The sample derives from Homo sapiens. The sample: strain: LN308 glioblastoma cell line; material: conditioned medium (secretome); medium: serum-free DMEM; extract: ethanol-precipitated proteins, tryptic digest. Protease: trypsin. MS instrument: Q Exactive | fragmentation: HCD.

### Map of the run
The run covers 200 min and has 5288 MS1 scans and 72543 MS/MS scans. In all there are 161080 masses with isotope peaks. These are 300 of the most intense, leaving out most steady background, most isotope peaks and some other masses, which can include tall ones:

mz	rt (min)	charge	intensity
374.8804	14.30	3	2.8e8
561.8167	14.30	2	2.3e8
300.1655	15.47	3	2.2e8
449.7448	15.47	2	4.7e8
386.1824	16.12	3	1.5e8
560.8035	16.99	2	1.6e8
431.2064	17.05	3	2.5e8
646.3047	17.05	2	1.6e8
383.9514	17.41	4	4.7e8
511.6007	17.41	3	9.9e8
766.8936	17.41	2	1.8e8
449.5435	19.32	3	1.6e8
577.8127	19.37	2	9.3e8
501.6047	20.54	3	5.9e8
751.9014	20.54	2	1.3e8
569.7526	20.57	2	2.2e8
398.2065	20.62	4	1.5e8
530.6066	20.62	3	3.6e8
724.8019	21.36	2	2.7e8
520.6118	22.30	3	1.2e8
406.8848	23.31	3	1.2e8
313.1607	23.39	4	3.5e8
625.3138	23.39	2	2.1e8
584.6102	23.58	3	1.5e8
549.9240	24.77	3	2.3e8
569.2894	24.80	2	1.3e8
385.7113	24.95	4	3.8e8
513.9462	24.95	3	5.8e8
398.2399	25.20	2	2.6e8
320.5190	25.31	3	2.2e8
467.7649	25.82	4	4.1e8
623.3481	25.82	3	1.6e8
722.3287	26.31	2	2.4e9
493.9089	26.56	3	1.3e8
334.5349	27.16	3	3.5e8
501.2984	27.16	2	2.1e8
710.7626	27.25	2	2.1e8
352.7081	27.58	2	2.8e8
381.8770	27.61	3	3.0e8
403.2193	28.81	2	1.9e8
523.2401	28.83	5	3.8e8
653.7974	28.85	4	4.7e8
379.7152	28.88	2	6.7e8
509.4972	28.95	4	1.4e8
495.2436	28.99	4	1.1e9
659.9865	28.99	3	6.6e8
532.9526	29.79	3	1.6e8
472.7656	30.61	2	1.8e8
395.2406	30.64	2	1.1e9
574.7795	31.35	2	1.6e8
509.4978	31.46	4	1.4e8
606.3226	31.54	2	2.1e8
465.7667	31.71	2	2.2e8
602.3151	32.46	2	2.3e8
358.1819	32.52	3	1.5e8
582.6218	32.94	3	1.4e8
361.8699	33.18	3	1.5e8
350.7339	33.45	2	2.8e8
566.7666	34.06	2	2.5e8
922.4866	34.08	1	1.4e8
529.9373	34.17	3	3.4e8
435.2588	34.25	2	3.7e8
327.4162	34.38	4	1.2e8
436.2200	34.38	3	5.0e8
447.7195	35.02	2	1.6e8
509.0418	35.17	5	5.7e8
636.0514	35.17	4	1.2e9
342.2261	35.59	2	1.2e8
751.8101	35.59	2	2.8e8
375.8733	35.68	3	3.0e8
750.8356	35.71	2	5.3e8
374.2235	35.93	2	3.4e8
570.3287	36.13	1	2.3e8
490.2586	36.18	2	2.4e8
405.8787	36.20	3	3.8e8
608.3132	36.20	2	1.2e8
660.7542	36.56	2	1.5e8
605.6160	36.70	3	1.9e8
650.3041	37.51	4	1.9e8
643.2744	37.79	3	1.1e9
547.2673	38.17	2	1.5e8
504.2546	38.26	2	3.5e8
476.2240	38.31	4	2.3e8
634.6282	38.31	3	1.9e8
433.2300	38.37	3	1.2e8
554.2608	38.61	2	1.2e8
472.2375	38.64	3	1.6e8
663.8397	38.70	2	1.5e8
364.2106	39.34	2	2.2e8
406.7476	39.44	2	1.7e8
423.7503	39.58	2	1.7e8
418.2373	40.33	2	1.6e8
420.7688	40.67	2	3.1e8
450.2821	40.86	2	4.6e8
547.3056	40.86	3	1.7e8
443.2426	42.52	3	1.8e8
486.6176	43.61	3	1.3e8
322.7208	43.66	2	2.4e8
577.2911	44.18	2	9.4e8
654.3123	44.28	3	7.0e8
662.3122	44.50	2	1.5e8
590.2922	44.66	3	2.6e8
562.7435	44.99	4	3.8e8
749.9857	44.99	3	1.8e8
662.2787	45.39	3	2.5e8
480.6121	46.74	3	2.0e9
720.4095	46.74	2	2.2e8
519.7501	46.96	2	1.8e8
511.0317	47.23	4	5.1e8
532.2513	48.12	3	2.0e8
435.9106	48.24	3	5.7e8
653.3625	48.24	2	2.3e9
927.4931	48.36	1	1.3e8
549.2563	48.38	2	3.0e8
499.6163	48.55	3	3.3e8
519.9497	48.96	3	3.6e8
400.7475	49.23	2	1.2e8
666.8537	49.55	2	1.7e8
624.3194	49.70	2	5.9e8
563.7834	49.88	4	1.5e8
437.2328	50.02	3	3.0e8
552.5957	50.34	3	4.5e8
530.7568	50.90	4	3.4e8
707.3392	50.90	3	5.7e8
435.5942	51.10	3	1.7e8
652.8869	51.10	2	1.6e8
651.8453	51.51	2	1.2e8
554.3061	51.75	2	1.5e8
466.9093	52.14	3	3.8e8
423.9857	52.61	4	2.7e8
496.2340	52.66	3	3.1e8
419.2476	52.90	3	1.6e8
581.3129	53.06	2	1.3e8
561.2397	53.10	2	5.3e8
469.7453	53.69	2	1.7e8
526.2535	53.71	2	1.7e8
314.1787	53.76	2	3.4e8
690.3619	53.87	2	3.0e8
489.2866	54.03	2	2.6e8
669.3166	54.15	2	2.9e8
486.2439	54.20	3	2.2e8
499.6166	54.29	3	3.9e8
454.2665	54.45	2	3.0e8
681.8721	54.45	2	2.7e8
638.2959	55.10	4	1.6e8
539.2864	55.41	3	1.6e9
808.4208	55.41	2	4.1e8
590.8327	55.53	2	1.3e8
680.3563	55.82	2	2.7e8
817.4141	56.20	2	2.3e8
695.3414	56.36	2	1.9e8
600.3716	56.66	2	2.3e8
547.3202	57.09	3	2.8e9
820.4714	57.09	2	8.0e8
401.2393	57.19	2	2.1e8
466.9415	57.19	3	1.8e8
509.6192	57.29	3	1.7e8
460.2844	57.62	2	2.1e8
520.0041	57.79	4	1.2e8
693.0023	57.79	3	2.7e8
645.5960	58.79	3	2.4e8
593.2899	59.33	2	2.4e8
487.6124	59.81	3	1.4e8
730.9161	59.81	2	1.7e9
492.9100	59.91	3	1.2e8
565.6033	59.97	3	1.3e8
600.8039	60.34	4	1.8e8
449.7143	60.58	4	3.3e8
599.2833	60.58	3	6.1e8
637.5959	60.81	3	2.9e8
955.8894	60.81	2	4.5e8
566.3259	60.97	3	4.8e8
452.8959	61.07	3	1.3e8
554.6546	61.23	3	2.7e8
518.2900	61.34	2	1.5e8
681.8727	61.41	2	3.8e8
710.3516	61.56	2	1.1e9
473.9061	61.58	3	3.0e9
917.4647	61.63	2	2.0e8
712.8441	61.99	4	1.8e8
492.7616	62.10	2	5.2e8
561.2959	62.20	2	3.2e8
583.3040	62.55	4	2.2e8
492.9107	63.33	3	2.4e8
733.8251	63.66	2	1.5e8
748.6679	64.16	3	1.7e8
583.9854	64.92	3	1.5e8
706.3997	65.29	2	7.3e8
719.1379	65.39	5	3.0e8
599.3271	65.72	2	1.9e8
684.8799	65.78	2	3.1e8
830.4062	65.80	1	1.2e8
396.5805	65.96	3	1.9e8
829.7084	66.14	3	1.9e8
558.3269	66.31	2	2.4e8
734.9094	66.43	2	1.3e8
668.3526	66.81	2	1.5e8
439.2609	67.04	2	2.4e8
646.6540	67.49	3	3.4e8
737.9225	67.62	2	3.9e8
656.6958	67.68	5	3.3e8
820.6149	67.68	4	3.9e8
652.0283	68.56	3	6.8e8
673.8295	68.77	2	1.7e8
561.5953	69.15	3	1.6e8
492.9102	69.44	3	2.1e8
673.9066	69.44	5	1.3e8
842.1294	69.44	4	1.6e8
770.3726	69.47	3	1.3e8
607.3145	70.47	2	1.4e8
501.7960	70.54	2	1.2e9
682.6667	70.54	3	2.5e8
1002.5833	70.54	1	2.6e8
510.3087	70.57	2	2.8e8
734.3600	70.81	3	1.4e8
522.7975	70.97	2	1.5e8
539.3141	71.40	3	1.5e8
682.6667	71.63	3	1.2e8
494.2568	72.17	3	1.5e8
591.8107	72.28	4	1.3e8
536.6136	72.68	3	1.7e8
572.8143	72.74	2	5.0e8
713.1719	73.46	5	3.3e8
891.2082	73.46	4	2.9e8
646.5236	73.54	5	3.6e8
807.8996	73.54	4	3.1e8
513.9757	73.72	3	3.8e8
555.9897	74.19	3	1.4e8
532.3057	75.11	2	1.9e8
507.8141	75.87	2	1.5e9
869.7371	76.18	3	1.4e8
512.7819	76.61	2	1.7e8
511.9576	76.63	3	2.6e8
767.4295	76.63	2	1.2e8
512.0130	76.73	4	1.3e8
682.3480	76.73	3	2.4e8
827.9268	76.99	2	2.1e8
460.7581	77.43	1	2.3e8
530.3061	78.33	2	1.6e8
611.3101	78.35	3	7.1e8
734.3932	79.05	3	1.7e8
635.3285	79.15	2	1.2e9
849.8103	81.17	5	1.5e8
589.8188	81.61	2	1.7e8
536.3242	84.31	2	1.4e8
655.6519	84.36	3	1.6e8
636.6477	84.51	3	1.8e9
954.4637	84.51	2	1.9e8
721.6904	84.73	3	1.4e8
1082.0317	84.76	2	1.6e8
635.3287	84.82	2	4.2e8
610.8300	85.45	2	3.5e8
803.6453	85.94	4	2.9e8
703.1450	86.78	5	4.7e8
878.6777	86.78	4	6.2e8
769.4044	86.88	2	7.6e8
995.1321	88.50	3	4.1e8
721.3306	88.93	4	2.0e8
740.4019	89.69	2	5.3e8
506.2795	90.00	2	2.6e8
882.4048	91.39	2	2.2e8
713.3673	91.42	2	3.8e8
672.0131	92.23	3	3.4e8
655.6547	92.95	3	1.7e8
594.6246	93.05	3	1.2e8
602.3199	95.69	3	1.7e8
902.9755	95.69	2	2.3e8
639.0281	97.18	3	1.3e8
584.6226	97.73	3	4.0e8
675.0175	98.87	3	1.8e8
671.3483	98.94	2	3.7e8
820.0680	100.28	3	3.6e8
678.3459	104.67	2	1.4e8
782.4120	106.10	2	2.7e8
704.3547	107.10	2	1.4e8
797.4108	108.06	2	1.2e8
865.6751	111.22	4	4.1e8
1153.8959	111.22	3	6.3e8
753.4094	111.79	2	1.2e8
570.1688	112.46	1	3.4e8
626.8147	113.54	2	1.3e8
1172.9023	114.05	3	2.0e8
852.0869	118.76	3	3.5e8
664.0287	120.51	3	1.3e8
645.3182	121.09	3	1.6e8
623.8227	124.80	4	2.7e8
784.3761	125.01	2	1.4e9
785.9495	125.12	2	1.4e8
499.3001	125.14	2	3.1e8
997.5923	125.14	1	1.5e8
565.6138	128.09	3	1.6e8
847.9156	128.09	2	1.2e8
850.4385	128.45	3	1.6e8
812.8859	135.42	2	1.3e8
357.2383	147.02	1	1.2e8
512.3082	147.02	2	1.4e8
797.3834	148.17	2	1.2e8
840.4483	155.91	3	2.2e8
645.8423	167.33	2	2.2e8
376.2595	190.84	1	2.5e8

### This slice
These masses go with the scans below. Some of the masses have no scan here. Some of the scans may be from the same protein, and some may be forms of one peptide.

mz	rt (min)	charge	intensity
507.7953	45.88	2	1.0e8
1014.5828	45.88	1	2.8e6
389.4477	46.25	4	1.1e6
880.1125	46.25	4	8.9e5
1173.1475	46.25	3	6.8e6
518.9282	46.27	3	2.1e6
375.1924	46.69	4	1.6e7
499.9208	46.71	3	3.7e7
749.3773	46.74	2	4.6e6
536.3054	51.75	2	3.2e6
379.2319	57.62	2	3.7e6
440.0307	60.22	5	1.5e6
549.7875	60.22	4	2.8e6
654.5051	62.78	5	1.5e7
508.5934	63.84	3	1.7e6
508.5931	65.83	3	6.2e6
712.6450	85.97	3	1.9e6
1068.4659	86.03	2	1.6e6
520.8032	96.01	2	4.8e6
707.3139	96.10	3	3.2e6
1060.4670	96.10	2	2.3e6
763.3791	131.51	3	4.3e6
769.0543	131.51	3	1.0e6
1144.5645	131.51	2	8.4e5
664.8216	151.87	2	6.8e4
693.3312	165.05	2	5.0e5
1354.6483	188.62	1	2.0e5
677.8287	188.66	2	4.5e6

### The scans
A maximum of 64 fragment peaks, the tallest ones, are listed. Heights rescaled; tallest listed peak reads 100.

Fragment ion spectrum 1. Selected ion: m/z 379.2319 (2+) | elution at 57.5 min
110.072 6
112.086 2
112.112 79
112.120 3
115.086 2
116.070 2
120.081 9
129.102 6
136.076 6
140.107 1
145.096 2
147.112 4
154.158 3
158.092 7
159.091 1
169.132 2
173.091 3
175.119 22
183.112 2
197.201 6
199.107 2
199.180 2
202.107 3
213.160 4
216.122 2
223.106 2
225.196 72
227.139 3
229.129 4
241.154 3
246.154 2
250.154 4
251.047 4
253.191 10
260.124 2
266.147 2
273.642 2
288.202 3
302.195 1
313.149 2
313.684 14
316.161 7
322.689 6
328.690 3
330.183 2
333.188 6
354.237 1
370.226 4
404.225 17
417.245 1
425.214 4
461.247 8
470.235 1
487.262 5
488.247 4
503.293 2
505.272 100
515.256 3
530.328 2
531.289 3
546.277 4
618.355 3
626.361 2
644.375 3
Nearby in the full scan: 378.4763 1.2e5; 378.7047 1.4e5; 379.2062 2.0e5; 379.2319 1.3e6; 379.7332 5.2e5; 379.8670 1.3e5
Fragment matches:
175.119	y1 +R
246.154	y2 +A
333.188	y3 +S
404.225	y4 +A
505.272	y5 +T
618.355	y6 +L
140.107	b1 +[+26.0157]-L
253.191	b2 +L
354.237	b3 +T
158.092	y1-NH3
229.129	y2-NH3
316.161	y3-NH3
487.262	y5-H2O
488.247	y5-NH3
112.112	a1
225.196	a2
370.226	precursor-H2O^2
145.096	internal TA-CO
173.091	internal TA
260.124	internal TAS
112.086	immonium R-NH3
Assignment: [+26.0157]-LLTASAR
Certainty: 55%

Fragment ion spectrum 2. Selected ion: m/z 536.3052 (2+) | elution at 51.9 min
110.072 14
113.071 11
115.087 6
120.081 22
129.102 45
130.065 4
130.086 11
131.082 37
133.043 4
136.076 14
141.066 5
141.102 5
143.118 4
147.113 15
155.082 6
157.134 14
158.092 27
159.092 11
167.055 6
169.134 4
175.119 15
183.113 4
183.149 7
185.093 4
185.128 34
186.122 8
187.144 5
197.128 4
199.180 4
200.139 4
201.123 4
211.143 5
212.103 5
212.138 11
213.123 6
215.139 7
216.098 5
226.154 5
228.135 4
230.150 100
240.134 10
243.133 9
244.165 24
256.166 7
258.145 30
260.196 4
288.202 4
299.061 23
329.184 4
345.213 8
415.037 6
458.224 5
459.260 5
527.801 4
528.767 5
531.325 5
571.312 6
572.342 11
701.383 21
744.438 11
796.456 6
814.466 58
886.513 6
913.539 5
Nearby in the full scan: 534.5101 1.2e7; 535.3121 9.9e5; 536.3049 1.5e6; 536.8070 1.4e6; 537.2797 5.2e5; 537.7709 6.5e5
Fragment matches:
147.113	y1 +K
244.165	y2 +P
345.213	y3 +T
459.260	y4 +N
572.342	y5 +I
701.383	y6 +E
814.466	y7 +I
913.539	y8 +V
258.145	b2 +[+57.0215]-TV
129.102	y1-H2O
130.086	y1-NH3
226.154	y2-H2O
796.456	y7-H2O
240.134	b2-H2O
131.082	a1
230.150	a2
200.139	internal IN-CO
215.139	internal IE-CO
216.098	internal NT
228.135	internal IN
243.133	internal IE
329.184	internal INT
458.224	internal EINT
Assignment: [+57.0215]-TVIEINTPK
Certainty: 75%

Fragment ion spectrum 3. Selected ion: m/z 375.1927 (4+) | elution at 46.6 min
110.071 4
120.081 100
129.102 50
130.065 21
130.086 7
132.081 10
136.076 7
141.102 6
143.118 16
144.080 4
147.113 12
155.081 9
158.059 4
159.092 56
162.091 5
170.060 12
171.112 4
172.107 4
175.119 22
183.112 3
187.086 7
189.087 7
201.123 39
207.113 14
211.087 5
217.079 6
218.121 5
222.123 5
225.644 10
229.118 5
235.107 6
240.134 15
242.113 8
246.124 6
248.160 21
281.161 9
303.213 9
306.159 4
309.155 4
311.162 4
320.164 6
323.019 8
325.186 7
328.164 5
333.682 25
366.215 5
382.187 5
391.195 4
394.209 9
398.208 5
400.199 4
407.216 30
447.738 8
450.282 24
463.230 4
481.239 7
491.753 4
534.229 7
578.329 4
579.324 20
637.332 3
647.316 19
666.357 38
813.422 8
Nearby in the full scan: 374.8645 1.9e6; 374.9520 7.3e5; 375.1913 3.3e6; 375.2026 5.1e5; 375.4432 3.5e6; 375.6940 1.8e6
Fragment matches:
175.119	y1 +R
303.213	y2 +K
450.282	y3 +F
225.644	y3^2
579.324	y4 +E
666.357	y5 +S
333.682	y5^2
813.422	y6 +F
407.216	y6^2
281.161	y4-H2O^2
398.208	y6-H2O^2
240.134	b2-H2O
394.209	b4-H2O
481.239	b5-H2O
155.081	internal PG
207.113	internal FS-CO
235.107	internal FS
242.113	internal PGS
120.081	immonium F
159.092	immonium W
Assignment: EKPGSWFSEFKR
Certainty: 99%

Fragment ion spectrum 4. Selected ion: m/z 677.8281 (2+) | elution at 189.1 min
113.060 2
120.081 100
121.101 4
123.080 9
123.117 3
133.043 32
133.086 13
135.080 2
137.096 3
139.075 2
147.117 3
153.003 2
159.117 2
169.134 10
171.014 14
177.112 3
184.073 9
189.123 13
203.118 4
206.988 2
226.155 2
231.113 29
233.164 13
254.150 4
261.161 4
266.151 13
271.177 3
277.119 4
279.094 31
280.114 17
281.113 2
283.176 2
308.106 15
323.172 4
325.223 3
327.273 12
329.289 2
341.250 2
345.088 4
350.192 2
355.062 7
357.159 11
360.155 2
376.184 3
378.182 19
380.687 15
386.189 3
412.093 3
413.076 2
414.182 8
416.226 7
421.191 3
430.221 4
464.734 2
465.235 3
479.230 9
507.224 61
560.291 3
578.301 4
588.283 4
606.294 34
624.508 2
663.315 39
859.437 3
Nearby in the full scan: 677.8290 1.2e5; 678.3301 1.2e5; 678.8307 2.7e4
Fragment matches:
189.123	y2 +LG
231.113	b2 +[+26.0157]-FG
378.182	b3 +F
507.224	b4 +E
606.294	b5 +V
663.315	b6 +G
859.437	b8 +PV
588.283	b5-H2O
203.118	a2
479.230	a4
578.301	a5
233.164	internal FL-CO
254.150	internal VGP
261.161	internal FL
277.119	internal FE
280.114	internal C[+57.0215]F-CO
308.106	internal C[+57.0215]F
357.159	internal PVC[+57.0215]
414.182	internal GPVC[+57.0215]
421.191	internal C[+57.0215]FL
120.081	immonium F
133.043	immonium C(cam)
Assignment: [+26.0157]-FGFEVGPVC[+57.0215]FLG
Certainty: 90%

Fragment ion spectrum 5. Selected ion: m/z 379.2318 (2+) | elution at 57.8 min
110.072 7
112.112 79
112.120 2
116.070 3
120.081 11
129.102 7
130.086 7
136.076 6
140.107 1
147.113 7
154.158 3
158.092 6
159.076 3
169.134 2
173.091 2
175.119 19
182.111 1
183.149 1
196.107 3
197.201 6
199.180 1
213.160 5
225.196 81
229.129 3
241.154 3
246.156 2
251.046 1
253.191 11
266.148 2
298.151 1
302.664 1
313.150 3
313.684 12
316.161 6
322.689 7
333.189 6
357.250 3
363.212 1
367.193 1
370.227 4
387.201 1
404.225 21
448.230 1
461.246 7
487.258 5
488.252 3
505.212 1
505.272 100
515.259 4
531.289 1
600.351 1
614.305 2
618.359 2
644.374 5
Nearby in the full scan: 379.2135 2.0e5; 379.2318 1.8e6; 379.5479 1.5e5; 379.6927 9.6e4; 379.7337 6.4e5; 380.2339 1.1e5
Fragment matches:
175.119	y1 +R
246.156	y2 +A
333.189	y3 +S
404.225	y4 +A
505.272	y5 +T
618.359	y6 +L
140.107	b1 +[+26.0157]-L
253.191	b2 +L
158.092	y1-NH3
229.129	y2-NH3
316.161	y3-NH3
387.201	y4-NH3
487.258	y5-H2O
600.351	y6-H2O
112.112	a1
225.196	a2
370.227	precursor-H2O^2
159.076	internal AS
173.091	internal TA
Assignment: [+26.0157]-LLTASAR
Certainty: 85%

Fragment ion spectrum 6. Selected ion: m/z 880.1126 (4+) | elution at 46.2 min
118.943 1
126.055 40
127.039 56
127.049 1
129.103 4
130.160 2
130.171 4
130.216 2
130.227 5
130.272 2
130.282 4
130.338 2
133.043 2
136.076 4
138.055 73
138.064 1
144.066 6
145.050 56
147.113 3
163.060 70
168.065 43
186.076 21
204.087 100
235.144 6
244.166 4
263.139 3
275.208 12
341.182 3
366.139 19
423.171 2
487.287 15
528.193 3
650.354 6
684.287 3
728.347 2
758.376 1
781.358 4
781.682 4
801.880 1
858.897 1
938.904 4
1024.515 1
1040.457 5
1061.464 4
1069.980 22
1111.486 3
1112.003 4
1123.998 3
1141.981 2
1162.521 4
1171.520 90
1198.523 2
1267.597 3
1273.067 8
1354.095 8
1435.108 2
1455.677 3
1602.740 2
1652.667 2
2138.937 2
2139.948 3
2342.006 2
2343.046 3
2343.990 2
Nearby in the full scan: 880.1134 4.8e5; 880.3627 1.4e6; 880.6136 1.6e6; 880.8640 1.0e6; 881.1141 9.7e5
Fragment matches:
147.113	y1 +K
275.208	y2 +K
487.287	y4 +PD
650.354	y5 +Y
1024.515	y8 +TC[+57.0215]I
1267.597	y11 +GGE
1455.677	y13 +TS
728.347	y13^2
1602.740	y14 +F
801.880	y14^2
858.897	y15^2 +N
938.904	y16^2 +C[+57.0215]
263.139	b2 +VY
423.171	b3 +C[+57.0215]
684.287	b5 +NF
1652.667	b14
129.103	y1-H2O
235.144	a2
138.055	HexNAc fragment
144.066	HexNAc fragment
168.065	HexNAc-2H2O
186.076	HexNAc-H2O
204.087	HexNAc
366.139	HexHexNAc
528.193	Hex2HexNAc
781.358	Y1^3
1069.980	Y0^2
1171.520	Y1^2
1273.067	Y2^2
1354.095	Y3^2
1435.108	Y4^2
2138.937	Y0
2342.006	Y1
341.182	internal PDK
133.043	immonium C(cam)
136.076	immonium Y
2139.948	Y0 13C
Assignment: VYC[+57.0215]N[+1378.4757]FTSGGETC[+57.0215]IYPDKK
Certainty: 90%

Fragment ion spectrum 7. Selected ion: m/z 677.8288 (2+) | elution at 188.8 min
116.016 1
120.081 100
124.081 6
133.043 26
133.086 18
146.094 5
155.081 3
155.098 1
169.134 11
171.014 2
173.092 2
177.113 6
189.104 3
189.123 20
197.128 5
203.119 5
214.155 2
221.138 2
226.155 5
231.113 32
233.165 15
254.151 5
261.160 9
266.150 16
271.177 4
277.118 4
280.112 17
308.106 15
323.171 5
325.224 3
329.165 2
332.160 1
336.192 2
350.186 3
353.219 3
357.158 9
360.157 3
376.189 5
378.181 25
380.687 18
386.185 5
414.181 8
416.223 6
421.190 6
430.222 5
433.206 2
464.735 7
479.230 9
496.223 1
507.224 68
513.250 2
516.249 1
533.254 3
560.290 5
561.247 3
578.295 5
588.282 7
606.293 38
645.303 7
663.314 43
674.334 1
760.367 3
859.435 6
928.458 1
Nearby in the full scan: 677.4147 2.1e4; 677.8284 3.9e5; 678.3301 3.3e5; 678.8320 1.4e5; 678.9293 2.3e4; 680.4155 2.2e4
The same precursor as scan 4 and at about the same time. Shared peaks include scan 4's b2, b3, b4, b5, b6, b8 and y2.
Fragment matches:
189.123	y2 +LG
336.192	y3 +F
496.223	y4 +C[+57.0215]
231.113	b2 +[+26.0157]-FG
378.181	b3 +F
507.224	b4 +E
606.293	b5 +V
663.314	b6 +G
760.367	b7 +P
859.435	b8 +V
588.282	b5-H2O
645.303	b6-H2O
146.094	a1
203.119	a2
350.186	a3
479.230	a4
578.295	a5
155.081	internal GP
169.134	internal PV-CO
197.128	internal PV
233.165	internal FL-CO
254.151	internal VGP
261.160	internal FL
277.118	internal FE
280.112	internal C[+57.0215]F-CO
308.106	internal C[+57.0215]F
353.219	internal VGPV
357.158	internal PVC[+57.0215]
376.189	internal FEV
414.181	internal GPVC[+57.0215]
421.190	internal C[+57.0215]FL
433.206	internal GFEV
120.081	immonium F
133.043	immonium C(cam)
Assignment: [+26.0157]-FGFEVGPVC[+57.0215]FLG
Certainty: 90%

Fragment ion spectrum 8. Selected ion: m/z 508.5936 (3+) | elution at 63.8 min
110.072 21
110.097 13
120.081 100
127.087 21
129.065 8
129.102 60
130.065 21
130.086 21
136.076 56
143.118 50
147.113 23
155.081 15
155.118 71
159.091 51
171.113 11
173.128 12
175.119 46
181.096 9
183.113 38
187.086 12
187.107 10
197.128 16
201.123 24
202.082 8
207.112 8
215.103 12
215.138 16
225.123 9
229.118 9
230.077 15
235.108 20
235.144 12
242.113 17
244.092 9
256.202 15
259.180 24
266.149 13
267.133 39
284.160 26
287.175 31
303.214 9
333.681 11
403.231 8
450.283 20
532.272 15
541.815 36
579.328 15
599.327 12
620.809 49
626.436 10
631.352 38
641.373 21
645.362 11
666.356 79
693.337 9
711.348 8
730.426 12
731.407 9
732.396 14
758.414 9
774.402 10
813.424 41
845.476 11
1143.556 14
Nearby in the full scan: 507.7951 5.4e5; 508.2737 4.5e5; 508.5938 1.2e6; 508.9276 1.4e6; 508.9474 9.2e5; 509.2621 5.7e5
Against scan 3, the neutral mass is about 26.02 Da heavier. The peaks in common include scan 3's y1, y2, y3, y4, y5, y5^2 and y6.
Fragment matches:
175.119	y1 +R
303.214	y2 +K
450.283	y3 +F
579.328	y4 +E
666.356	y5 +S
333.681	y5^2
813.424	y6 +F
1143.556	y9 +GSW
620.809	y10^2 +P
284.160	b2 +[+26.0157]-EK
711.348	b6
266.149	b2-H2O
267.133	b2-NH3
693.337	b6-H2O
242.113	internal PGS
120.081	immonium F
159.091	immonium W
Assignment: [+26.0157]-EKPGSWFSEFKR
Certainty: 75%

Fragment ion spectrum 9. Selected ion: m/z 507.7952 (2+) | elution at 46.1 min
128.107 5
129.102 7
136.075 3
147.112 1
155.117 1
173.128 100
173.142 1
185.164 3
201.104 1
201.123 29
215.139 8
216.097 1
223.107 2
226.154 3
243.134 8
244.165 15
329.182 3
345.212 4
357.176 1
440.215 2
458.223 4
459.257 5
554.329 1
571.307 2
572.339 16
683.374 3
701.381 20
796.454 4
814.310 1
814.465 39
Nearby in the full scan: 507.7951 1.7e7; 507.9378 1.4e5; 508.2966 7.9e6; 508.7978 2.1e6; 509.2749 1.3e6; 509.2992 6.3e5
Fragment matches:
147.112	y1 +K
244.165	y2 +P
345.212	y3 +T
459.257	y4 +N
572.339	y5 +I
701.381	y6 +E
814.465	y7 +I
201.123	b2 +TV
129.102	y1-H2O
226.154	y2-H2O
554.329	y5-H2O
683.374	y6-H2O
796.454	y7-H2O
173.128	a2
215.139	internal IE-CO
216.097	internal NT
243.134	internal IE
329.182	internal INT
357.176	internal EIN
458.223	internal EINT
Assignment: TVIEINTPK
Certainty: 99%

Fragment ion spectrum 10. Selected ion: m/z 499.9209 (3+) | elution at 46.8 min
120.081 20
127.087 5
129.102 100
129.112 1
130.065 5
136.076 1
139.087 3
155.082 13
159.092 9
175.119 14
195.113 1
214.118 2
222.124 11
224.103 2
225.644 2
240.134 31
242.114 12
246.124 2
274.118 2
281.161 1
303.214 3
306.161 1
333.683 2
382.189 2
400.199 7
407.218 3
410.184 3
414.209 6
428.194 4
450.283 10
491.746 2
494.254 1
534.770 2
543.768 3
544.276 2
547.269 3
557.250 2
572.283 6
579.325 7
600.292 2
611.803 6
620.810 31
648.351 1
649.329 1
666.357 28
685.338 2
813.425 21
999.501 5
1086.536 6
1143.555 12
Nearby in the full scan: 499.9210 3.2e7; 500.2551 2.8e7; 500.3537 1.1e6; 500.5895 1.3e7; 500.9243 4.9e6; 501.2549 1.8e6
The same neutral mass as scan 3, at another charge and at about the same time. Recurring here: that scan's y2, y3, y3^2, y4, y5, y5^2, y6 and y6^2.
Fragment matches:
175.119	y1 +R
303.214	y2 +K
450.283	y3 +F
225.644	y3^2
579.325	y4 +E
666.357	y5 +S
333.683	y5^2
813.425	y6 +F
407.218	y6^2
999.501	y7 +W
1086.536	y8 +S
543.768	y8^2
1143.555	y9 +G
572.283	y9^2
620.810	y10^2 +P
414.209	y10^3
281.161	y4-H2O^2
648.351	y5-H2O
649.329	y5-NH3
491.746	y7-NH3^2
534.770	y8-H2O^2
611.803	y10-H2O^2
240.134	b2-H2O
127.087	internal PG-CO
155.082	internal PG
224.103	internal PGS-H2O
242.114	internal PGS
246.124	internal SW-CO
274.118	internal SW
428.194	internal PGSW
120.081	immonium F
129.112	immonium R
159.092	immonium W
Assignment: EKPGSWFSEFKR
Certainty: 99%

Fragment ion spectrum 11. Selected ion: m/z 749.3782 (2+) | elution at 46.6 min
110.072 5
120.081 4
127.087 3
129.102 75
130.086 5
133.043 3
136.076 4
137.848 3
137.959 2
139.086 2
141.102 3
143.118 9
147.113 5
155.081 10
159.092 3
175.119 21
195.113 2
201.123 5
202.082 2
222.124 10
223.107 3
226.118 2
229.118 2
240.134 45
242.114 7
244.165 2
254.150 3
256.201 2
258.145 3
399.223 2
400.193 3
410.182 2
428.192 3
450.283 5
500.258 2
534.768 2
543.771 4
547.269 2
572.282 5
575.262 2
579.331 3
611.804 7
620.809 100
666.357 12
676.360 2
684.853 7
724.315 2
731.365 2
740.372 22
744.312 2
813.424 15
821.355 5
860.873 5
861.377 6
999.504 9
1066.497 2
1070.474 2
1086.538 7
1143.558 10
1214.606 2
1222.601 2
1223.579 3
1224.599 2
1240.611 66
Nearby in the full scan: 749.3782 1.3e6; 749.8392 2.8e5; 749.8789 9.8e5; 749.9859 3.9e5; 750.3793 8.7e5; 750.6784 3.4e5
Same neutral mass as scan 3, at another charge and at about the same time. The peaks in common include that scan's y1, y3, y4, y5 and y6.
Fragment matches:
175.119	y1 +R
450.283	y3 +FK
579.331	y4 +E
666.357	y5 +S
813.424	y6 +F
999.504	y7 +W
500.258	y7^2
1086.538	y8 +S
543.771	y8^2
1143.558	y9 +G
572.282	y9^2
1240.611	y10 +P
620.809	y10^2
684.853	y11^2 +K
258.145	b2 +EK
534.768	y8-H2O^2
1222.601	y10-H2O
1223.579	y10-NH3
611.804	y10-H2O^2
240.134	b2-H2O
740.372	precursor-H2O^2
127.087	internal PG-CO
155.081	internal PG
242.114	internal PGS
428.192	internal PGSW
575.262	internal PGSWF
120.081	immonium F
159.092	immonium W
Assignment: EKPGSWFSEFKR
Certainty: 99%

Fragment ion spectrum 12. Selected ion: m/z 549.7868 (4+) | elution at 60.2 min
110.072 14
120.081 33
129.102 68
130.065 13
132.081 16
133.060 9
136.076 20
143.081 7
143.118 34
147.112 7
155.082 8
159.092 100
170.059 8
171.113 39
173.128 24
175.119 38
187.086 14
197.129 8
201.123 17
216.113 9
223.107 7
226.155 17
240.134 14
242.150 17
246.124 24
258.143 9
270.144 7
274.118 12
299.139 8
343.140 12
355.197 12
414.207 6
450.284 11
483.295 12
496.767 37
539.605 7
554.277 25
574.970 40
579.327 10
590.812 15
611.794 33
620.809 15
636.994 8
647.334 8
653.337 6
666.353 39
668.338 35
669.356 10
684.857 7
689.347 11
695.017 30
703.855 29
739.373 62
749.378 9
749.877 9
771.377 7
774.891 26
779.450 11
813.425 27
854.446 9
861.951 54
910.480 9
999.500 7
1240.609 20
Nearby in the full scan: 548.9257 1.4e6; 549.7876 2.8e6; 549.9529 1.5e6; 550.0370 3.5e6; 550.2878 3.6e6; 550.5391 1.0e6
Relative to scan 11, the neutral mass is about 698.38 Da heavier. The peaks in common include that scan's y3, y4, y5, y6, y7, y10, y10^2 and y11^2.
Fragment matches:
175.119	y1 +R
450.284	y3 +FK
579.327	y4 +E
666.353	y5 +S
813.425	y6 +F
999.500	y7 +W
1240.609	y10 +PGS
620.809	y10^2
414.207	y10^3
684.857	y11^2 +K
749.378	y12^2 +E
861.951	y14^2 +PK
574.970	y14^3
636.994	y15^3 +W
695.017	y17^3 +SS
201.123	b2 +IS
270.144	b3-H2O
173.128	a2
155.082	internal PG
226.155	internal PK
240.134	internal KE-H2O
246.124	internal SW-CO
258.143	internal KE
274.118	internal SW
355.197	internal PKE
483.295	internal PKEK
120.081	immonium F
159.092	immonium W
749.877	y12^2 13C
Assignment: ISSWPKEKPGSWFSEFKR
Certainty: 99%

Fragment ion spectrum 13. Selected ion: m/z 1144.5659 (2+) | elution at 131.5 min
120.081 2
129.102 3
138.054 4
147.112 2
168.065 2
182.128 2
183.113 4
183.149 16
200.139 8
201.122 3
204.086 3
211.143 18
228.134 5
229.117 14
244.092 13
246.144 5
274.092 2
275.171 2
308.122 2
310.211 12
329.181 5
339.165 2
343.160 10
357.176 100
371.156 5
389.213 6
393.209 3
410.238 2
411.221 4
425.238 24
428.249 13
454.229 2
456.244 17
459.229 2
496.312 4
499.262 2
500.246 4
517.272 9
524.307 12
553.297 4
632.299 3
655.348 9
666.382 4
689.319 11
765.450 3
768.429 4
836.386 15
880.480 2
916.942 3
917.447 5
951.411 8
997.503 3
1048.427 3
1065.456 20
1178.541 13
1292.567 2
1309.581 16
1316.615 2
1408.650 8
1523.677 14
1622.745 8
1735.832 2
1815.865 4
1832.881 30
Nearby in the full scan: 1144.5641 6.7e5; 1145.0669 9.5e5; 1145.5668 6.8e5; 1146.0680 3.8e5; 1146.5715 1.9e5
Fragment matches:
147.112	y1 +K
275.171	y2 +Q
389.213	y3 +N
517.272	y4 +Q
632.299	y5 +D
689.319	y6 +G
836.386	y7 +F
951.411	y8 +D
1065.456	y9 +N
1178.541	y10 +I
1309.581	y11 +M
1408.650	y12 +V
1523.677	y13 +D
1622.745	y14 +V
1735.832	y15 +I
1832.881	y16 +P
916.942	y16^2
229.117	b2 +ID
357.176	b3 +Q
456.244	b4 +V
553.297	b5 +P
666.382	b6 +I
765.450	b7 +V
880.480	b8 +D
129.102	y1-H2O
499.262	y4-H2O
500.246	y4-NH3
1048.427	y9-NH3
1815.865	y16-NH3
339.165	b3-H2O
201.122	a2
329.181	a3
428.249	a4
183.149	internal PI-CO
200.139	internal QV-CO
211.143	internal PI
228.134	internal QV
244.092	internal DQ
310.211	internal VPI
343.160	internal DQV
425.238	internal PIVD
459.229	internal DVMI
524.307	internal PIVDV
655.348	internal PIVDVM
120.081	immonium F
917.447	y16^2 13C
Assignment: IDQVPIVDVMINDFGDQNQK
Certainty: 99%

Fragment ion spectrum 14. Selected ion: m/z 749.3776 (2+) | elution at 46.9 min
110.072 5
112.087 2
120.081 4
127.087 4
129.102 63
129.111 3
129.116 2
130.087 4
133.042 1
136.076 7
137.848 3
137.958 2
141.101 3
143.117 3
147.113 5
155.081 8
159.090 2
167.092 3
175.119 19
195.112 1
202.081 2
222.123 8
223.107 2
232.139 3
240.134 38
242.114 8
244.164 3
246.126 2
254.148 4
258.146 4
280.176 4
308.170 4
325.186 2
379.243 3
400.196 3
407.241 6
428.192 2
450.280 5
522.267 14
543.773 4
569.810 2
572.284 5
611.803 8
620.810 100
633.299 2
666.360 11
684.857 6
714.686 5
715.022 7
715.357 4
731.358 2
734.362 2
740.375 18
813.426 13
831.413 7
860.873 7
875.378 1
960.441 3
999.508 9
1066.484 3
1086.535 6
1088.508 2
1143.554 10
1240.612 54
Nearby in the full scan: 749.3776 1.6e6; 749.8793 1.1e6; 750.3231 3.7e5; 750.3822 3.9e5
Same neutral mass as scan 10, at another charge and at about the same time. Shared peaks include scan 10's y5, y6, y7, y8, y8^2, y9, y9^2 and y10^2.
Fragment matches:
175.119	y1 +R
450.280	y3 +FK
666.360	y5 +SE
813.426	y6 +F
999.508	y7 +W
1086.535	y8 +S
543.773	y8^2
1143.554	y9 +G
572.284	y9^2
1240.612	y10 +P
620.810	y10^2
684.857	y11^2 +K
258.146	b2 +EK
611.803	y10-H2O^2
240.134	b2-H2O
740.375	precursor-H2O^2
127.087	internal PG-CO
155.081	internal PG
242.114	internal PGS
428.192	internal PGSW
112.087	immonium R-NH3
120.081	immonium F
159.090	immonium W
Assignment: EKPGSWFSEFKR
Certainty: 99%

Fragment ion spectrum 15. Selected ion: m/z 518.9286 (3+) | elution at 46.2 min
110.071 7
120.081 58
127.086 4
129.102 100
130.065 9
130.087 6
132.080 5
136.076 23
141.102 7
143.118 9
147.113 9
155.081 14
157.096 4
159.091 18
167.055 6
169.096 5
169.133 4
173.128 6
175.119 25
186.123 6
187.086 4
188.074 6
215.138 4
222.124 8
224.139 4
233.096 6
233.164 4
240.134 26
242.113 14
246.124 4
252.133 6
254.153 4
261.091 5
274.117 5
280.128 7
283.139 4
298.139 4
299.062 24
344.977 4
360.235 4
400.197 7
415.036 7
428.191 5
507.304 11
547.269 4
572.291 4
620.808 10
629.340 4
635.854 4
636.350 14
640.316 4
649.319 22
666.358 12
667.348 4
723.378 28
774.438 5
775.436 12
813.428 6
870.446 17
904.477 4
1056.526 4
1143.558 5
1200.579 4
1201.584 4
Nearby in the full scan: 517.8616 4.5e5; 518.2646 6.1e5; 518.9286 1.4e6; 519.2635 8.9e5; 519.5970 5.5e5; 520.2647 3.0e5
Compared with scan 11, this peptide measures about 57.02 Da heavier. Recurring here: scan 11's y1. Moved by the same mass: that scan's y3 to 507.304, y4 to 636.350, y5 to 723.378, y6 to 870.446, y7 to 1056.526.
Fragment matches:
175.119	y1 +R
360.235	y2 +K[+57.0215]
507.304	y3 +F
254.153	y3^2
636.350	y4 +E
723.378	y5 +S
870.446	y6 +F
1056.526	y7 +W
1143.558	y8 +S
1200.579	y9 +G
649.319	y10^2 +P
640.316	y10-H2O^2
240.134	b2-H2O
169.096	b3-H2O^2
242.113	internal PGS
428.191	internal PGSW
120.081	immonium F
159.091	immonium W
1201.584	y9 13C
Assignment: EKPGSWFSEFK[+57.0215]R
Certainty: 90%

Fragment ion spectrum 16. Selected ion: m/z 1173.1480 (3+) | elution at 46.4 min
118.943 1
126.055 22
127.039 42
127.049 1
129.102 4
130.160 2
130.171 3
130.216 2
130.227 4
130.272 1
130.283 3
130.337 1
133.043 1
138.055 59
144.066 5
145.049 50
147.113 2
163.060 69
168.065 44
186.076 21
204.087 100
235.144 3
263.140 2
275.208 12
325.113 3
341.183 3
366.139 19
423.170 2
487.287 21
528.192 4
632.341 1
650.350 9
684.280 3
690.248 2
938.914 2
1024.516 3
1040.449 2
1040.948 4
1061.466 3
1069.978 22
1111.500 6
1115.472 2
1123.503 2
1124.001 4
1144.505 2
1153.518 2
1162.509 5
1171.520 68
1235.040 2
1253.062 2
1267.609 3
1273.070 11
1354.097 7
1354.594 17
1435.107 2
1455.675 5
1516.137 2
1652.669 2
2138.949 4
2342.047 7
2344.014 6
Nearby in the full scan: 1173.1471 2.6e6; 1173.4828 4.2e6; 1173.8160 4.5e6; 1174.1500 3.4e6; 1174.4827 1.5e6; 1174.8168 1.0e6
Fragment matches:
147.113	y1 +K
275.208	y2 +K
487.287	y4 +PD
650.350	y5 +Y
1024.516	y8 +TC[+57.0215]I
1267.609	y11 +GGE
1455.675	y13 +TS
938.914	y16^2 +C[+57.0215]NF
263.140	b2 +VY
423.170	b3 +C[+57.0215]
684.280	b5 +NF
1652.669	b14
129.102	y1-H2O
632.341	y5-H2O
235.144	a2
138.055	HexNAc fragment
144.066	HexNAc fragment
168.065	HexNAc-2H2O
186.076	HexNAc-H2O
204.087	HexNAc
366.139	HexHexNAc
528.192	Hex2HexNAc
1069.978	Y0^2
1171.520	Y1^2
1273.070	Y2^2
1354.097	Y3^2
1435.107	Y4^2
1516.137	Y5^2
2138.949	Y0
2342.047	Y1
341.183	internal PDK
133.043	immonium C(cam)
1354.594	Y3^2 13C
Assignment: VYC[+57.0215]N[+1378.4757]FTSGGETC[+57.0215]IYPDKK
Certainty: 90%

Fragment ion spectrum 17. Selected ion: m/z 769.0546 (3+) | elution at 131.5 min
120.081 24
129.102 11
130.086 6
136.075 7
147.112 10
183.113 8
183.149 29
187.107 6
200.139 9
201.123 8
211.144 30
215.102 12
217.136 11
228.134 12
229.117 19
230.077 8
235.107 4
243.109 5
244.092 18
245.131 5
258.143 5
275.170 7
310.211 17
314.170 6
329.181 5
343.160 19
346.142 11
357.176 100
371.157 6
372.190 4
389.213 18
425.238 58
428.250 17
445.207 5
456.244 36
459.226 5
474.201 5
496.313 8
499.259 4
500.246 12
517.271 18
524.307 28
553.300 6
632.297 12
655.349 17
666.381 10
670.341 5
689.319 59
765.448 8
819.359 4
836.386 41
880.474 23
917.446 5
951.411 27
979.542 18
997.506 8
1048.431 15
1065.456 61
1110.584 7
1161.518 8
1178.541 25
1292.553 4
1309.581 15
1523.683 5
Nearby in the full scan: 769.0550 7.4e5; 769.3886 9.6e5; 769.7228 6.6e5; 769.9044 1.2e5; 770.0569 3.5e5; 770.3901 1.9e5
Fragment matches:
147.112	y1 +K
275.170	y2 +Q
389.213	y3 +N
517.271	y4 +Q
632.297	y5 +D
689.319	y6 +G
836.386	y7 +F
951.411	y8 +D
1065.456	y9 +N
1178.541	y10 +I
229.117	b2 +ID
357.176	b3 +Q
456.244	b4 +V
553.300	b5 +P
666.381	b6 +I
765.448	b7 +V
880.474	b8 +D
979.542	b9 +V
129.102	y1-H2O
130.086	y1-NH3
258.143	y2-NH3
372.190	y3-NH3
499.259	y4-H2O
500.246	y4-NH3
819.359	y7-NH3
1048.431	y9-NH3
1161.518	y10-NH3
201.123	a2
329.181	a3
428.250	a4
183.149	internal PI-CO
187.107	internal VD-CO
200.139	internal QV-CO
211.144	internal PI
215.102	internal VD
228.134	internal QV
230.077	internal ND
243.109	internal QN
244.092	internal DQ
310.211	internal VPI
314.170	internal VDV
343.160	internal DQV
425.238	internal PIVD
524.307	internal PIVDV
120.081	immonium F
Assignment: IDQVPIVDVM[+15.9949]INDFGDQNQK with an M+1 precursor
Certainty: 90%

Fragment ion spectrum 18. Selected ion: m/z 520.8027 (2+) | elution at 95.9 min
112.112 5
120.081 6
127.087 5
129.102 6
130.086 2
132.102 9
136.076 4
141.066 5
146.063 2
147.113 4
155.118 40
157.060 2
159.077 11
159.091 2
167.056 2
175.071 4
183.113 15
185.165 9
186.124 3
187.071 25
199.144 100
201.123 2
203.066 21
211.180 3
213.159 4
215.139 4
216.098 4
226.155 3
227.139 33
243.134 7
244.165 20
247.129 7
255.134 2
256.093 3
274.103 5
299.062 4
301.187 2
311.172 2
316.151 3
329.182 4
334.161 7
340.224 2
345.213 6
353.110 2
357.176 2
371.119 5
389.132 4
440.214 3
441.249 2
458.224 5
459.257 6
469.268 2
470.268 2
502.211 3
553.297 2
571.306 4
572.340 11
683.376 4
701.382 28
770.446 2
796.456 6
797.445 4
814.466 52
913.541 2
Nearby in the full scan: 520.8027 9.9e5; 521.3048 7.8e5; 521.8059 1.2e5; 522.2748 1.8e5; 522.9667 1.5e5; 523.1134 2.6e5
Compared with scan 9, this peptide measures about 26.01 Da heavier. Recurring here: scan 9's y1, y2, y3, y4, y5, y6 and y7. Shifted by that mass: scan 9's b2 to 227.139.
Fragment matches:
147.113	y1 +K
244.165	y2 +P
345.213	y3 +T
459.257	y4 +N
572.340	y5 +I
701.382	y6 +E
814.466	y7 +I
913.541	y8 +V
227.139	b2 +[+26.0157]-TV
340.224	b3 +I
469.268	b4 +E
797.445	b7 +INT
129.102	y1-H2O
130.086	y1-NH3
226.155	y2-H2O
441.249	y4-H2O
683.376	y6-H2O
796.456	y7-H2O
199.144	a2
185.165	internal VI-CO
213.159	internal VI
215.139	internal IE-CO
216.098	internal NT
243.134	internal IE
311.172	internal INT-H2O
329.182	internal INT
357.176	internal EIN
458.224	internal EINT
Assignment: [+26.0157]-TVIEINTPK
Certainty: 80%

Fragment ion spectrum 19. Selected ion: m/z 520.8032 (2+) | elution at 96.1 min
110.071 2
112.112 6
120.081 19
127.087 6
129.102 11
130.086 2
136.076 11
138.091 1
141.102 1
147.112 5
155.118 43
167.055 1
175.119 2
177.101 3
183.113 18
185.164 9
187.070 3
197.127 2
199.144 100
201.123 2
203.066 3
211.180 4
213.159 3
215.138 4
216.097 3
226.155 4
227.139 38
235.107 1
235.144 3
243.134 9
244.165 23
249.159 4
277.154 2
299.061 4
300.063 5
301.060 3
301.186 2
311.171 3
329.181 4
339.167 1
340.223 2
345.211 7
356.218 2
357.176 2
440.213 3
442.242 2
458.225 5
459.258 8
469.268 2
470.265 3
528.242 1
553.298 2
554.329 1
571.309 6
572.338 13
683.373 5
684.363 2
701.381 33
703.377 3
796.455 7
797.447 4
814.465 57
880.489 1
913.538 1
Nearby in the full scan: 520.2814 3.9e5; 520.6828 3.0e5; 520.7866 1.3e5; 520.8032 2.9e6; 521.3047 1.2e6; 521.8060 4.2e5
Compared with scan 9, the neutral mass is about 26.02 Da heavier. Recurring here: scan 9's y1, y2, y3, y4, y5, y6 and y7. Shifted by that mass: that scan's b2 to 227.139.
Fragment matches:
147.112	y1 +K
244.165	y2 +P
345.211	y3 +T
459.258	y4 +N
572.338	y5 +I
701.381	y6 +E
814.465	y7 +I
913.538	y8 +V
227.139	b2 +[+26.0157]-TV
340.223	b3 +I
469.268	b4 +E
129.102	y1-H2O
130.086	y1-NH3
226.155	y2-H2O
554.329	y5-H2O
683.373	y6-H2O
796.455	y7-H2O
199.144	a2
185.164	internal VI-CO
213.159	internal VI
215.138	internal IE-CO
216.097	internal NT
243.134	internal IE
311.171	internal INT-H2O
329.181	internal INT
339.167	internal EIN-H2O
356.218	internal IEI
357.176	internal EIN
458.225	internal EINT
Assignment: [+26.0157]-TVIEINTPK
Certainty: 80%

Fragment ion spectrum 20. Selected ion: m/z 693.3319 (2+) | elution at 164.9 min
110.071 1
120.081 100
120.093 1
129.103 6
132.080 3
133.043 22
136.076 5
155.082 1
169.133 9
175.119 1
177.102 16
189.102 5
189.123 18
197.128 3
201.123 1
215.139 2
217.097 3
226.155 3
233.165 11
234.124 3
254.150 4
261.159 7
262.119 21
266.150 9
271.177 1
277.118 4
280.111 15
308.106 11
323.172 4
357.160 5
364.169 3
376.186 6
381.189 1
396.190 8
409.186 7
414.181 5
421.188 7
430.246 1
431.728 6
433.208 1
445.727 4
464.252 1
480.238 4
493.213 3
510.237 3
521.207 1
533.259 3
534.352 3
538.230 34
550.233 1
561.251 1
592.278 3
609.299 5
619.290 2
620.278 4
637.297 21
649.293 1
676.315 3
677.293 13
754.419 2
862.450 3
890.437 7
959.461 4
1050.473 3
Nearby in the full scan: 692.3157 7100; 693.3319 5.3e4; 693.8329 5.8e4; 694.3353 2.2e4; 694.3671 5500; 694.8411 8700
Relative to scan 7, this peptide measures about 31.01 Da heavier. The peaks in common include that scan's y2. Shifted by that mass: that scan's b2 to 262.119, b3 to 409.186, b4 to 538.230, b5 to 637.297, b8 to 890.437.
Fragment matches:
189.123	y2 +LG
262.119	b2 +[+57.0215]-FG
409.186	b3 +F
538.230	b4 +E
637.297	b5 +V
890.437	b8 +GPV
1050.473	b9 +C[+57.0215]
959.461	y9-H2O
619.290	b5-H2O
676.315	b6-H2O
177.102	a1
234.124	a2
381.189	a3
510.237	a4
609.299	a5
155.082	internal GP
169.133	internal PV-CO
197.128	internal PV
233.165	internal FL-CO
254.150	internal VGP
261.159	internal FL
277.118	internal FE
280.111	internal C[+57.0215]F-CO
308.106	internal C[+57.0215]F
357.160	internal PVC[+57.0215]
376.186	internal FEV
414.181	internal GPVC[+57.0215]
421.188	internal C[+57.0215]FL
433.208	internal GFEV
120.081	immonium F
133.043	immonium C(cam)
Assignment: [+57.0215]-FGFEVGPVC[+57.0215]FLG
Certainty: 70%

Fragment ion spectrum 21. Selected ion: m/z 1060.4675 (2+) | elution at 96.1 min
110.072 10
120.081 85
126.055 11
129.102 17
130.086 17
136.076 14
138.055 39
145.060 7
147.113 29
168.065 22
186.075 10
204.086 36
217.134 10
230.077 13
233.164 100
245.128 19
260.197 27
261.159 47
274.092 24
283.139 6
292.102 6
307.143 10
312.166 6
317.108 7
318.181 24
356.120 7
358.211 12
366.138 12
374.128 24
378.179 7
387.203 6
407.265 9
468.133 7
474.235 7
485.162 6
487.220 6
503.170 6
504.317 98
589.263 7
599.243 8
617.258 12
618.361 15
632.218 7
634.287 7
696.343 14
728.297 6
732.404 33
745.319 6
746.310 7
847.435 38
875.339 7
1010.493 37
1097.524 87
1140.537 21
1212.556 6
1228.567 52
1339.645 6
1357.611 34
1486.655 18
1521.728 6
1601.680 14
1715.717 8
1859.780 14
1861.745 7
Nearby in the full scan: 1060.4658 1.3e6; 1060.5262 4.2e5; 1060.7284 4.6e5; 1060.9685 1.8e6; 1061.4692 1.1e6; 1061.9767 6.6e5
Fragment matches:
147.113	y1 +K
260.197	y2 +I
407.265	y3 +F
504.317	y4 +P
618.361	y5 +N
732.404	y6 +N
847.435	y7 +D
1010.493	y8 +Y
1097.524	y9 +S
1228.567	y10 +M
1357.611	y11 +E
1486.655	y12 +E
1601.680	y13 +D
1715.717	y14 +N
1859.780	y16 +GS
261.159	b2 +FL
318.181	b3 +G
634.287	b6 +SND
129.102	y1-H2O
130.086	y1-NH3
387.203	b4-H2O
617.258	b6-NH3
745.319	b7-H2O
875.339	b8-NH3
233.164	a2
145.060	internal GS
217.134	internal PF-CO
230.077	internal ND
245.128	internal PF
317.108	internal SND
358.211	internal PFI
374.128	internal GSND
120.081	immonium F
136.076	immonium Y
Assignment: FLGSNDEEMSYDNNPFIK
Certainty: 99%

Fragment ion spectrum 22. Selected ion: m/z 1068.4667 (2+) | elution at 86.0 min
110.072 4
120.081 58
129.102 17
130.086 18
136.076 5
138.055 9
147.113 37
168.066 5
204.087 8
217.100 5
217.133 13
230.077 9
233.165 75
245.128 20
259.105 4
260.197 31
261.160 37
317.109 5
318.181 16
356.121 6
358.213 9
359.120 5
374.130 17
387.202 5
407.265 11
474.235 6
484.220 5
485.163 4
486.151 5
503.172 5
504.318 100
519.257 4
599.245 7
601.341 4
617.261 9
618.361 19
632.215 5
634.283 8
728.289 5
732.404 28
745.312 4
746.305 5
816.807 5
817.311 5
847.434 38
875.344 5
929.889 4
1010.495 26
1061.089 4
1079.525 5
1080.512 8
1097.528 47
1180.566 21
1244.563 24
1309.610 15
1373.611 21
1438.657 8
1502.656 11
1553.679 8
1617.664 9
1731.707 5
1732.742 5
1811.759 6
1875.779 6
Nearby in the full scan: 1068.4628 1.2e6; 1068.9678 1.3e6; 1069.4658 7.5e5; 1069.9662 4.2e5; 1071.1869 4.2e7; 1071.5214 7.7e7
Against scan 21, the neutral mass is about 16.00 Da heavier. The peaks in common include scan 21's y2, y3, y4, y5, y6, y7, y8 and y9. Moved by the same mass: that scan's y10 to 1244.563, y11 to 1373.611, y12 to 1502.656, y13 to 1617.664, y14 to 1731.707.
Fragment matches:
147.113	y1 +K
260.197	y2 +I
407.265	y3 +F
504.318	y4 +P
618.361	y5 +N
732.404	y6 +N
847.434	y7 +D
1010.495	y8 +Y
1097.528	y9 +S
1244.563	y10 +M[+15.9949]
1373.611	y11 +E
1502.656	y12 +E
1617.664	y13 +D
1731.707	y14 +N
1875.779	y16 +GS
261.160	b2 +FL
318.181	b3 +G
519.257	b5 +SN
634.283	b6 +D
129.102	y1-H2O
130.086	y1-NH3
1079.525	y9-H2O
1180.566	y10-CH4SO
1309.610	y11-CH4SO
1438.657	y12-CH4SO
1553.679	y13-CH4SO
387.202	b4-H2O
617.261	b6-NH3
745.312	b7-H2O
746.305	b7-NH3
875.344	b8-NH3
233.165	a2
217.133	internal PF-CO
230.077	internal ND
245.128	internal PF
259.105	internal GSN
317.109	internal SND
358.213	internal PFI
359.120	internal NDE
374.130	internal GSND
120.081	immonium F
136.076	immonium Y
Assignment: FLGSNDEEM[+15.9949]SYDNNPFIK
Certainty: 99%

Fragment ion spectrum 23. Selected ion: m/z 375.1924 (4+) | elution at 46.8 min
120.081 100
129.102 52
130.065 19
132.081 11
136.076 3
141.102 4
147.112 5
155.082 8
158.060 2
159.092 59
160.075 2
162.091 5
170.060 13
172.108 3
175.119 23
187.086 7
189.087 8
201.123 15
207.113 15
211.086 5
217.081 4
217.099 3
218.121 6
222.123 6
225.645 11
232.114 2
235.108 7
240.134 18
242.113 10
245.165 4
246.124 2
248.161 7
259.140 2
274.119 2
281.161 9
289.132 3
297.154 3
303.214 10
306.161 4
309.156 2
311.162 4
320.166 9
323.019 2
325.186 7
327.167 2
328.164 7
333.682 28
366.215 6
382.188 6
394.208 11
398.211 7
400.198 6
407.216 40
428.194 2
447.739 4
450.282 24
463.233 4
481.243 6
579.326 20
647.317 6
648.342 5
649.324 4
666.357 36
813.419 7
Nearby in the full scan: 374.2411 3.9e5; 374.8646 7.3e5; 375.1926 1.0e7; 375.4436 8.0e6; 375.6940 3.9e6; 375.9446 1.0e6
The same neutral mass as scan 14, at another charge and at about the same time. Shared peaks include scan 14's y1, y3, y5 and y6.
Fragment matches:
175.119	y1 +R
303.214	y2 +K
450.282	y3 +F
225.645	y3^2
579.326	y4 +E
666.357	y5 +S
333.682	y5^2
813.419	y6 +F
407.216	y6^2
281.161	y4-H2O^2
648.342	y5-H2O
649.324	y5-NH3
398.211	y6-H2O^2
240.134	b2-H2O
394.208	b4-H2O
481.243	b5-H2O
155.082	internal PG
189.087	internal SE-CO
207.113	internal FS-CO
217.081	internal SE
235.108	internal FS
242.113	internal PGS
246.124	internal SW-CO
274.119	internal SW
428.194	internal PGSW
120.081	immonium F
159.092	immonium W
Assignment: EKPGSWFSEFKR
Certainty: 99%

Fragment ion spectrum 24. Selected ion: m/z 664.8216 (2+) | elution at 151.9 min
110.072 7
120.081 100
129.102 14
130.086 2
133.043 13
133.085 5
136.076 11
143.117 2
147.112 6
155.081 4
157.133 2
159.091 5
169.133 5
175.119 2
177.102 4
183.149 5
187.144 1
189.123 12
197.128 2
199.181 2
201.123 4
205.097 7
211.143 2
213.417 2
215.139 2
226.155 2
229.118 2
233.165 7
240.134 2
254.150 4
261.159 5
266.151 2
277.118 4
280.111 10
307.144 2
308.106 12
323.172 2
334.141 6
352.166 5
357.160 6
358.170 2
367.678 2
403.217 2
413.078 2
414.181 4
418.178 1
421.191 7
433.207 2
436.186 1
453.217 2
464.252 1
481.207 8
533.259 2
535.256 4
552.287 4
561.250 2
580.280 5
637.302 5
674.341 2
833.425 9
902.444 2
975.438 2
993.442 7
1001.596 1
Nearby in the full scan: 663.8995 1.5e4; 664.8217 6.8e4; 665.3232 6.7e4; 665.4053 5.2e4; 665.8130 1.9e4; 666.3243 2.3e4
Against scan 4, the neutral mass is about 26.01 Da lighter. The peaks in common include scan 4's y2. Moved by the same mass: scan 4's b2 to 205.097, b3 to 352.166, b4 to 481.207, b5 to 580.280, b6 to 637.302.
Fragment matches:
189.123	y2 +LG
205.097	b2 +FG
352.166	b3 +F
481.207	b4 +E
580.280	b5 +V
637.302	b6 +G
833.425	b8 +PV
993.442	b9 +C[+57.0215]
975.438	b9-H2O
177.102	a2
155.081	internal GP
169.133	internal PV-CO
197.128	internal PV
201.123	internal EV-CO
229.118	internal EV
233.165	internal FL-CO
254.150	internal VGP
261.159	internal FL
277.118	internal FE
280.111	internal C[+57.0215]F-CO
308.106	internal C[+57.0215]F
334.141	internal GFE
357.160	internal PVC[+57.0215]
414.181	internal GPVC[+57.0215]
421.191	internal C[+57.0215]FL
433.207	internal GFEV
120.081	immonium F
133.043	immonium C(cam)
Assignment: FGFEVGPVC[+57.0215]FLG
Certainty: 99%

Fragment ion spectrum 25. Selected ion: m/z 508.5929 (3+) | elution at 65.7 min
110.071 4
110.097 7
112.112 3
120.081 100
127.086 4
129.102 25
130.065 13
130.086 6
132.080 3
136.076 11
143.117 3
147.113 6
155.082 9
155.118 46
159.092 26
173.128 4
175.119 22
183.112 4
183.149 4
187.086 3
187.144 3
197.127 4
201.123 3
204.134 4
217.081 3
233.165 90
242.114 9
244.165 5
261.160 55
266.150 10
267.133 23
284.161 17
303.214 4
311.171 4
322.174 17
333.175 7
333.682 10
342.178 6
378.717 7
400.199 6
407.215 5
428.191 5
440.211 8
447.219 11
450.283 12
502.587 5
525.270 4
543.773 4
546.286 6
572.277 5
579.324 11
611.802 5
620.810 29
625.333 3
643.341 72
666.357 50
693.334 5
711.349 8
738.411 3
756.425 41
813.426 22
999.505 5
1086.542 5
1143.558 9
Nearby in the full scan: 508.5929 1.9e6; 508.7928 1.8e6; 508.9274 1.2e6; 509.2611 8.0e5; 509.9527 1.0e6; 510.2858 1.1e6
Against scan 11, this peptide measures about 26.02 Da heavier. Shared peaks include that scan's y5, y6, y7, y8, y8^2, y9, y9^2 and y10^2. Moved by the same mass: that scan's b2 to 284.161.
Fragment matches:
175.119	y1 +R
303.214	y2 +K
450.283	y3 +F
579.324	y4 +E
666.357	y5 +S
333.682	y5^2
813.426	y6 +F
407.215	y6^2
999.505	y7 +W
1086.542	y8 +S
543.773	y8^2
1143.558	y9 +G
572.277	y9^2
620.810	y10^2 +P
284.161	b2 +[+26.0157]-EK
525.270	b5 +PGS
711.349	b6 +W
611.802	y10-H2O^2
266.150	b2-H2O
267.133	b2-NH3
693.334	b6-H2O
502.587	precursor-H2O^3
127.086	internal PG-CO
155.082	internal PG
217.081	internal SE
242.114	internal PGS
428.191	internal PGSW
120.081	immonium F
159.092	immonium W
Assignment: [+26.0157]-EKPGSWFSEFKR
Certainty: 75%

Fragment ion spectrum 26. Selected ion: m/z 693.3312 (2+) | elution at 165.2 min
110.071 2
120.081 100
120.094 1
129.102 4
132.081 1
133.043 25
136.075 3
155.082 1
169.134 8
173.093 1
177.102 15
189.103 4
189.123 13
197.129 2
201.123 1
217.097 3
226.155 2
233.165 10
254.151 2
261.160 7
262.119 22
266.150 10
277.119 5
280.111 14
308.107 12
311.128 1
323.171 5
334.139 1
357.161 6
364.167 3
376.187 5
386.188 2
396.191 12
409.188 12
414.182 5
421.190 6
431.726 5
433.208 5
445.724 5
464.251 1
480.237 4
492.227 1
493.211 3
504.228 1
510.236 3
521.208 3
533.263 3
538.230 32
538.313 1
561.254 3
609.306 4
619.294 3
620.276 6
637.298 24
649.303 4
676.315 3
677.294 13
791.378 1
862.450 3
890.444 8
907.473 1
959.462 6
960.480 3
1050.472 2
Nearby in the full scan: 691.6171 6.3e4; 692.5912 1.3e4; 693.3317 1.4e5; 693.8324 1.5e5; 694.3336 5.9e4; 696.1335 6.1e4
Relative to scan 24, the neutral mass is about 57.02 Da heavier. Shared peaks include that scan's y2. Shifted by that mass: scan 24's b2 to 262.119, b3 to 409.188, b4 to 538.230, b5 to 637.298, b8 to 890.444.
Fragment matches:
189.123	y2 +LG
262.119	b2 +[+57.0215]-FG
409.188	b3 +F
538.230	b4 +E
637.298	b5 +V
791.378	b7 +GP
890.444	b8 +V
1050.472	b9 +C[+57.0215]
959.462	y9-H2O
619.294	b5-H2O
676.315	b6-H2O
177.102	a1
510.236	a4
609.306	a5
862.450	a8
155.082	internal GP
169.134	internal PV-CO
197.129	internal PV
233.165	internal FL-CO
254.151	internal VGP
261.160	internal FL
277.119	internal FE
280.111	internal C[+57.0215]F-CO
308.107	internal C[+57.0215]F
334.139	internal GFE
357.161	internal PVC[+57.0215]
376.187	internal FEV
414.182	internal GPVC[+57.0215]
421.190	internal C[+57.0215]FL
433.208	internal GFEV
504.228	internal PVC[+57.0215]F
120.081	immonium F
133.043	immonium C(cam)
Assignment: [+57.0215]-FGFEVGPVC[+57.0215]FLG
Certainty: 65%

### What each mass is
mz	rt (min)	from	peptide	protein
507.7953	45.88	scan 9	TVIEINTPK	COL11A1
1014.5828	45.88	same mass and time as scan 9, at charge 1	TVIEINTPK	COL11A1
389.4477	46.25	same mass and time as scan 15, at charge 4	EKPGSWFSEFK[+57.0215]R	COL11A1
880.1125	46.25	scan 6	VYC[+57.0215]N[+1378.4757]FTSGGETC[+57.0215]IYPDKK	COL11A1
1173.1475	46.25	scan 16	VYC[+57.0215]N[+1378.4757]FTSGGETC[+57.0215]IYPDKK	COL11A1
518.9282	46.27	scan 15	EKPGSWFSEFK[+57.0215]R	COL11A1
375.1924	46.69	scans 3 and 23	EKPGSWFSEFKR	COL11A1
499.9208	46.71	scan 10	EKPGSWFSEFKR	COL11A1
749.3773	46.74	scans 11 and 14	EKPGSWFSEFKR	COL11A1
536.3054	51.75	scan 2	[+57.0215]-TVIEINTPK (uncertain)	COL11A1, if the peptide is right
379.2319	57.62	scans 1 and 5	[+26.0157]-LLTASAR	COL11A1 (or a close relative)
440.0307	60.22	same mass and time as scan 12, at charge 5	ISSWPKEKPGSWFSEFKR	COL11A1
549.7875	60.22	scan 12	ISSWPKEKPGSWFSEFKR	COL11A1
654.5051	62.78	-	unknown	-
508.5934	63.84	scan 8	[+26.0157]-EKPGSWFSEFKR (uncertain)	COL11A1, if the peptide is right
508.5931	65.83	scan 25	[+26.0157]-EKPGSWFSEFKR (uncertain)	COL11A1, if the peptide is right
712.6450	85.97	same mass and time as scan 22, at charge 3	FLGSNDEEM[+15.9949]SYDNNPFIK	COL11A1
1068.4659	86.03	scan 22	FLGSNDEEM[+15.9949]SYDNNPFIK	COL11A1
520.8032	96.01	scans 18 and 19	[+26.0157]-TVIEINTPK (uncertain)	COL11A1, if the peptide is right
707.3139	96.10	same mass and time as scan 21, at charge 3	FLGSNDEEMSYDNNPFIK	COL11A1
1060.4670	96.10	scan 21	FLGSNDEEMSYDNNPFIK	COL11A1
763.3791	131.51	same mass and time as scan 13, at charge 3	IDQVPIVDVMINDFGDQNQK	COL11A1
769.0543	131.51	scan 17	IDQVPIVDVM[+15.9949]INDFGDQNQK with an M+1 precursor	COL11A1
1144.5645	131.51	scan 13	IDQVPIVDVMINDFGDQNQK	COL11A1
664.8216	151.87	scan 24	FGFEVGPVC[+57.0215]FLG	COL11A1
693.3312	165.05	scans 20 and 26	[+57.0215]-FGFEVGPVC[+57.0215]FLG (uncertain)	COL11A1, if the peptide is right
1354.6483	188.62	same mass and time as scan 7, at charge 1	[+26.0157]-FGFEVGPVC[+57.0215]FLG	COL11A1
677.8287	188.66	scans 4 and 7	[+26.0157]-FGFEVGPVC[+57.0215]FLG	COL11A1

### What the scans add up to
- Scans 3, 4, 5, 6, 7, 9, 10, 11, 12, 13, 14, 15, 16, 17, 21, 22, 23 and 24: 8 peptides of Collagen alpha-1(XI) chain (COL11A1, P12107). These scans cover residues 1637-1654, 1660-1677, 1701-1707, 1734-1751 and 1766-1806 of its 1806 residues. 1 of the peptides could also come from a close relative. Scans 1, 2, 8, 18, 19, 20, 25 and 26 may belong here too.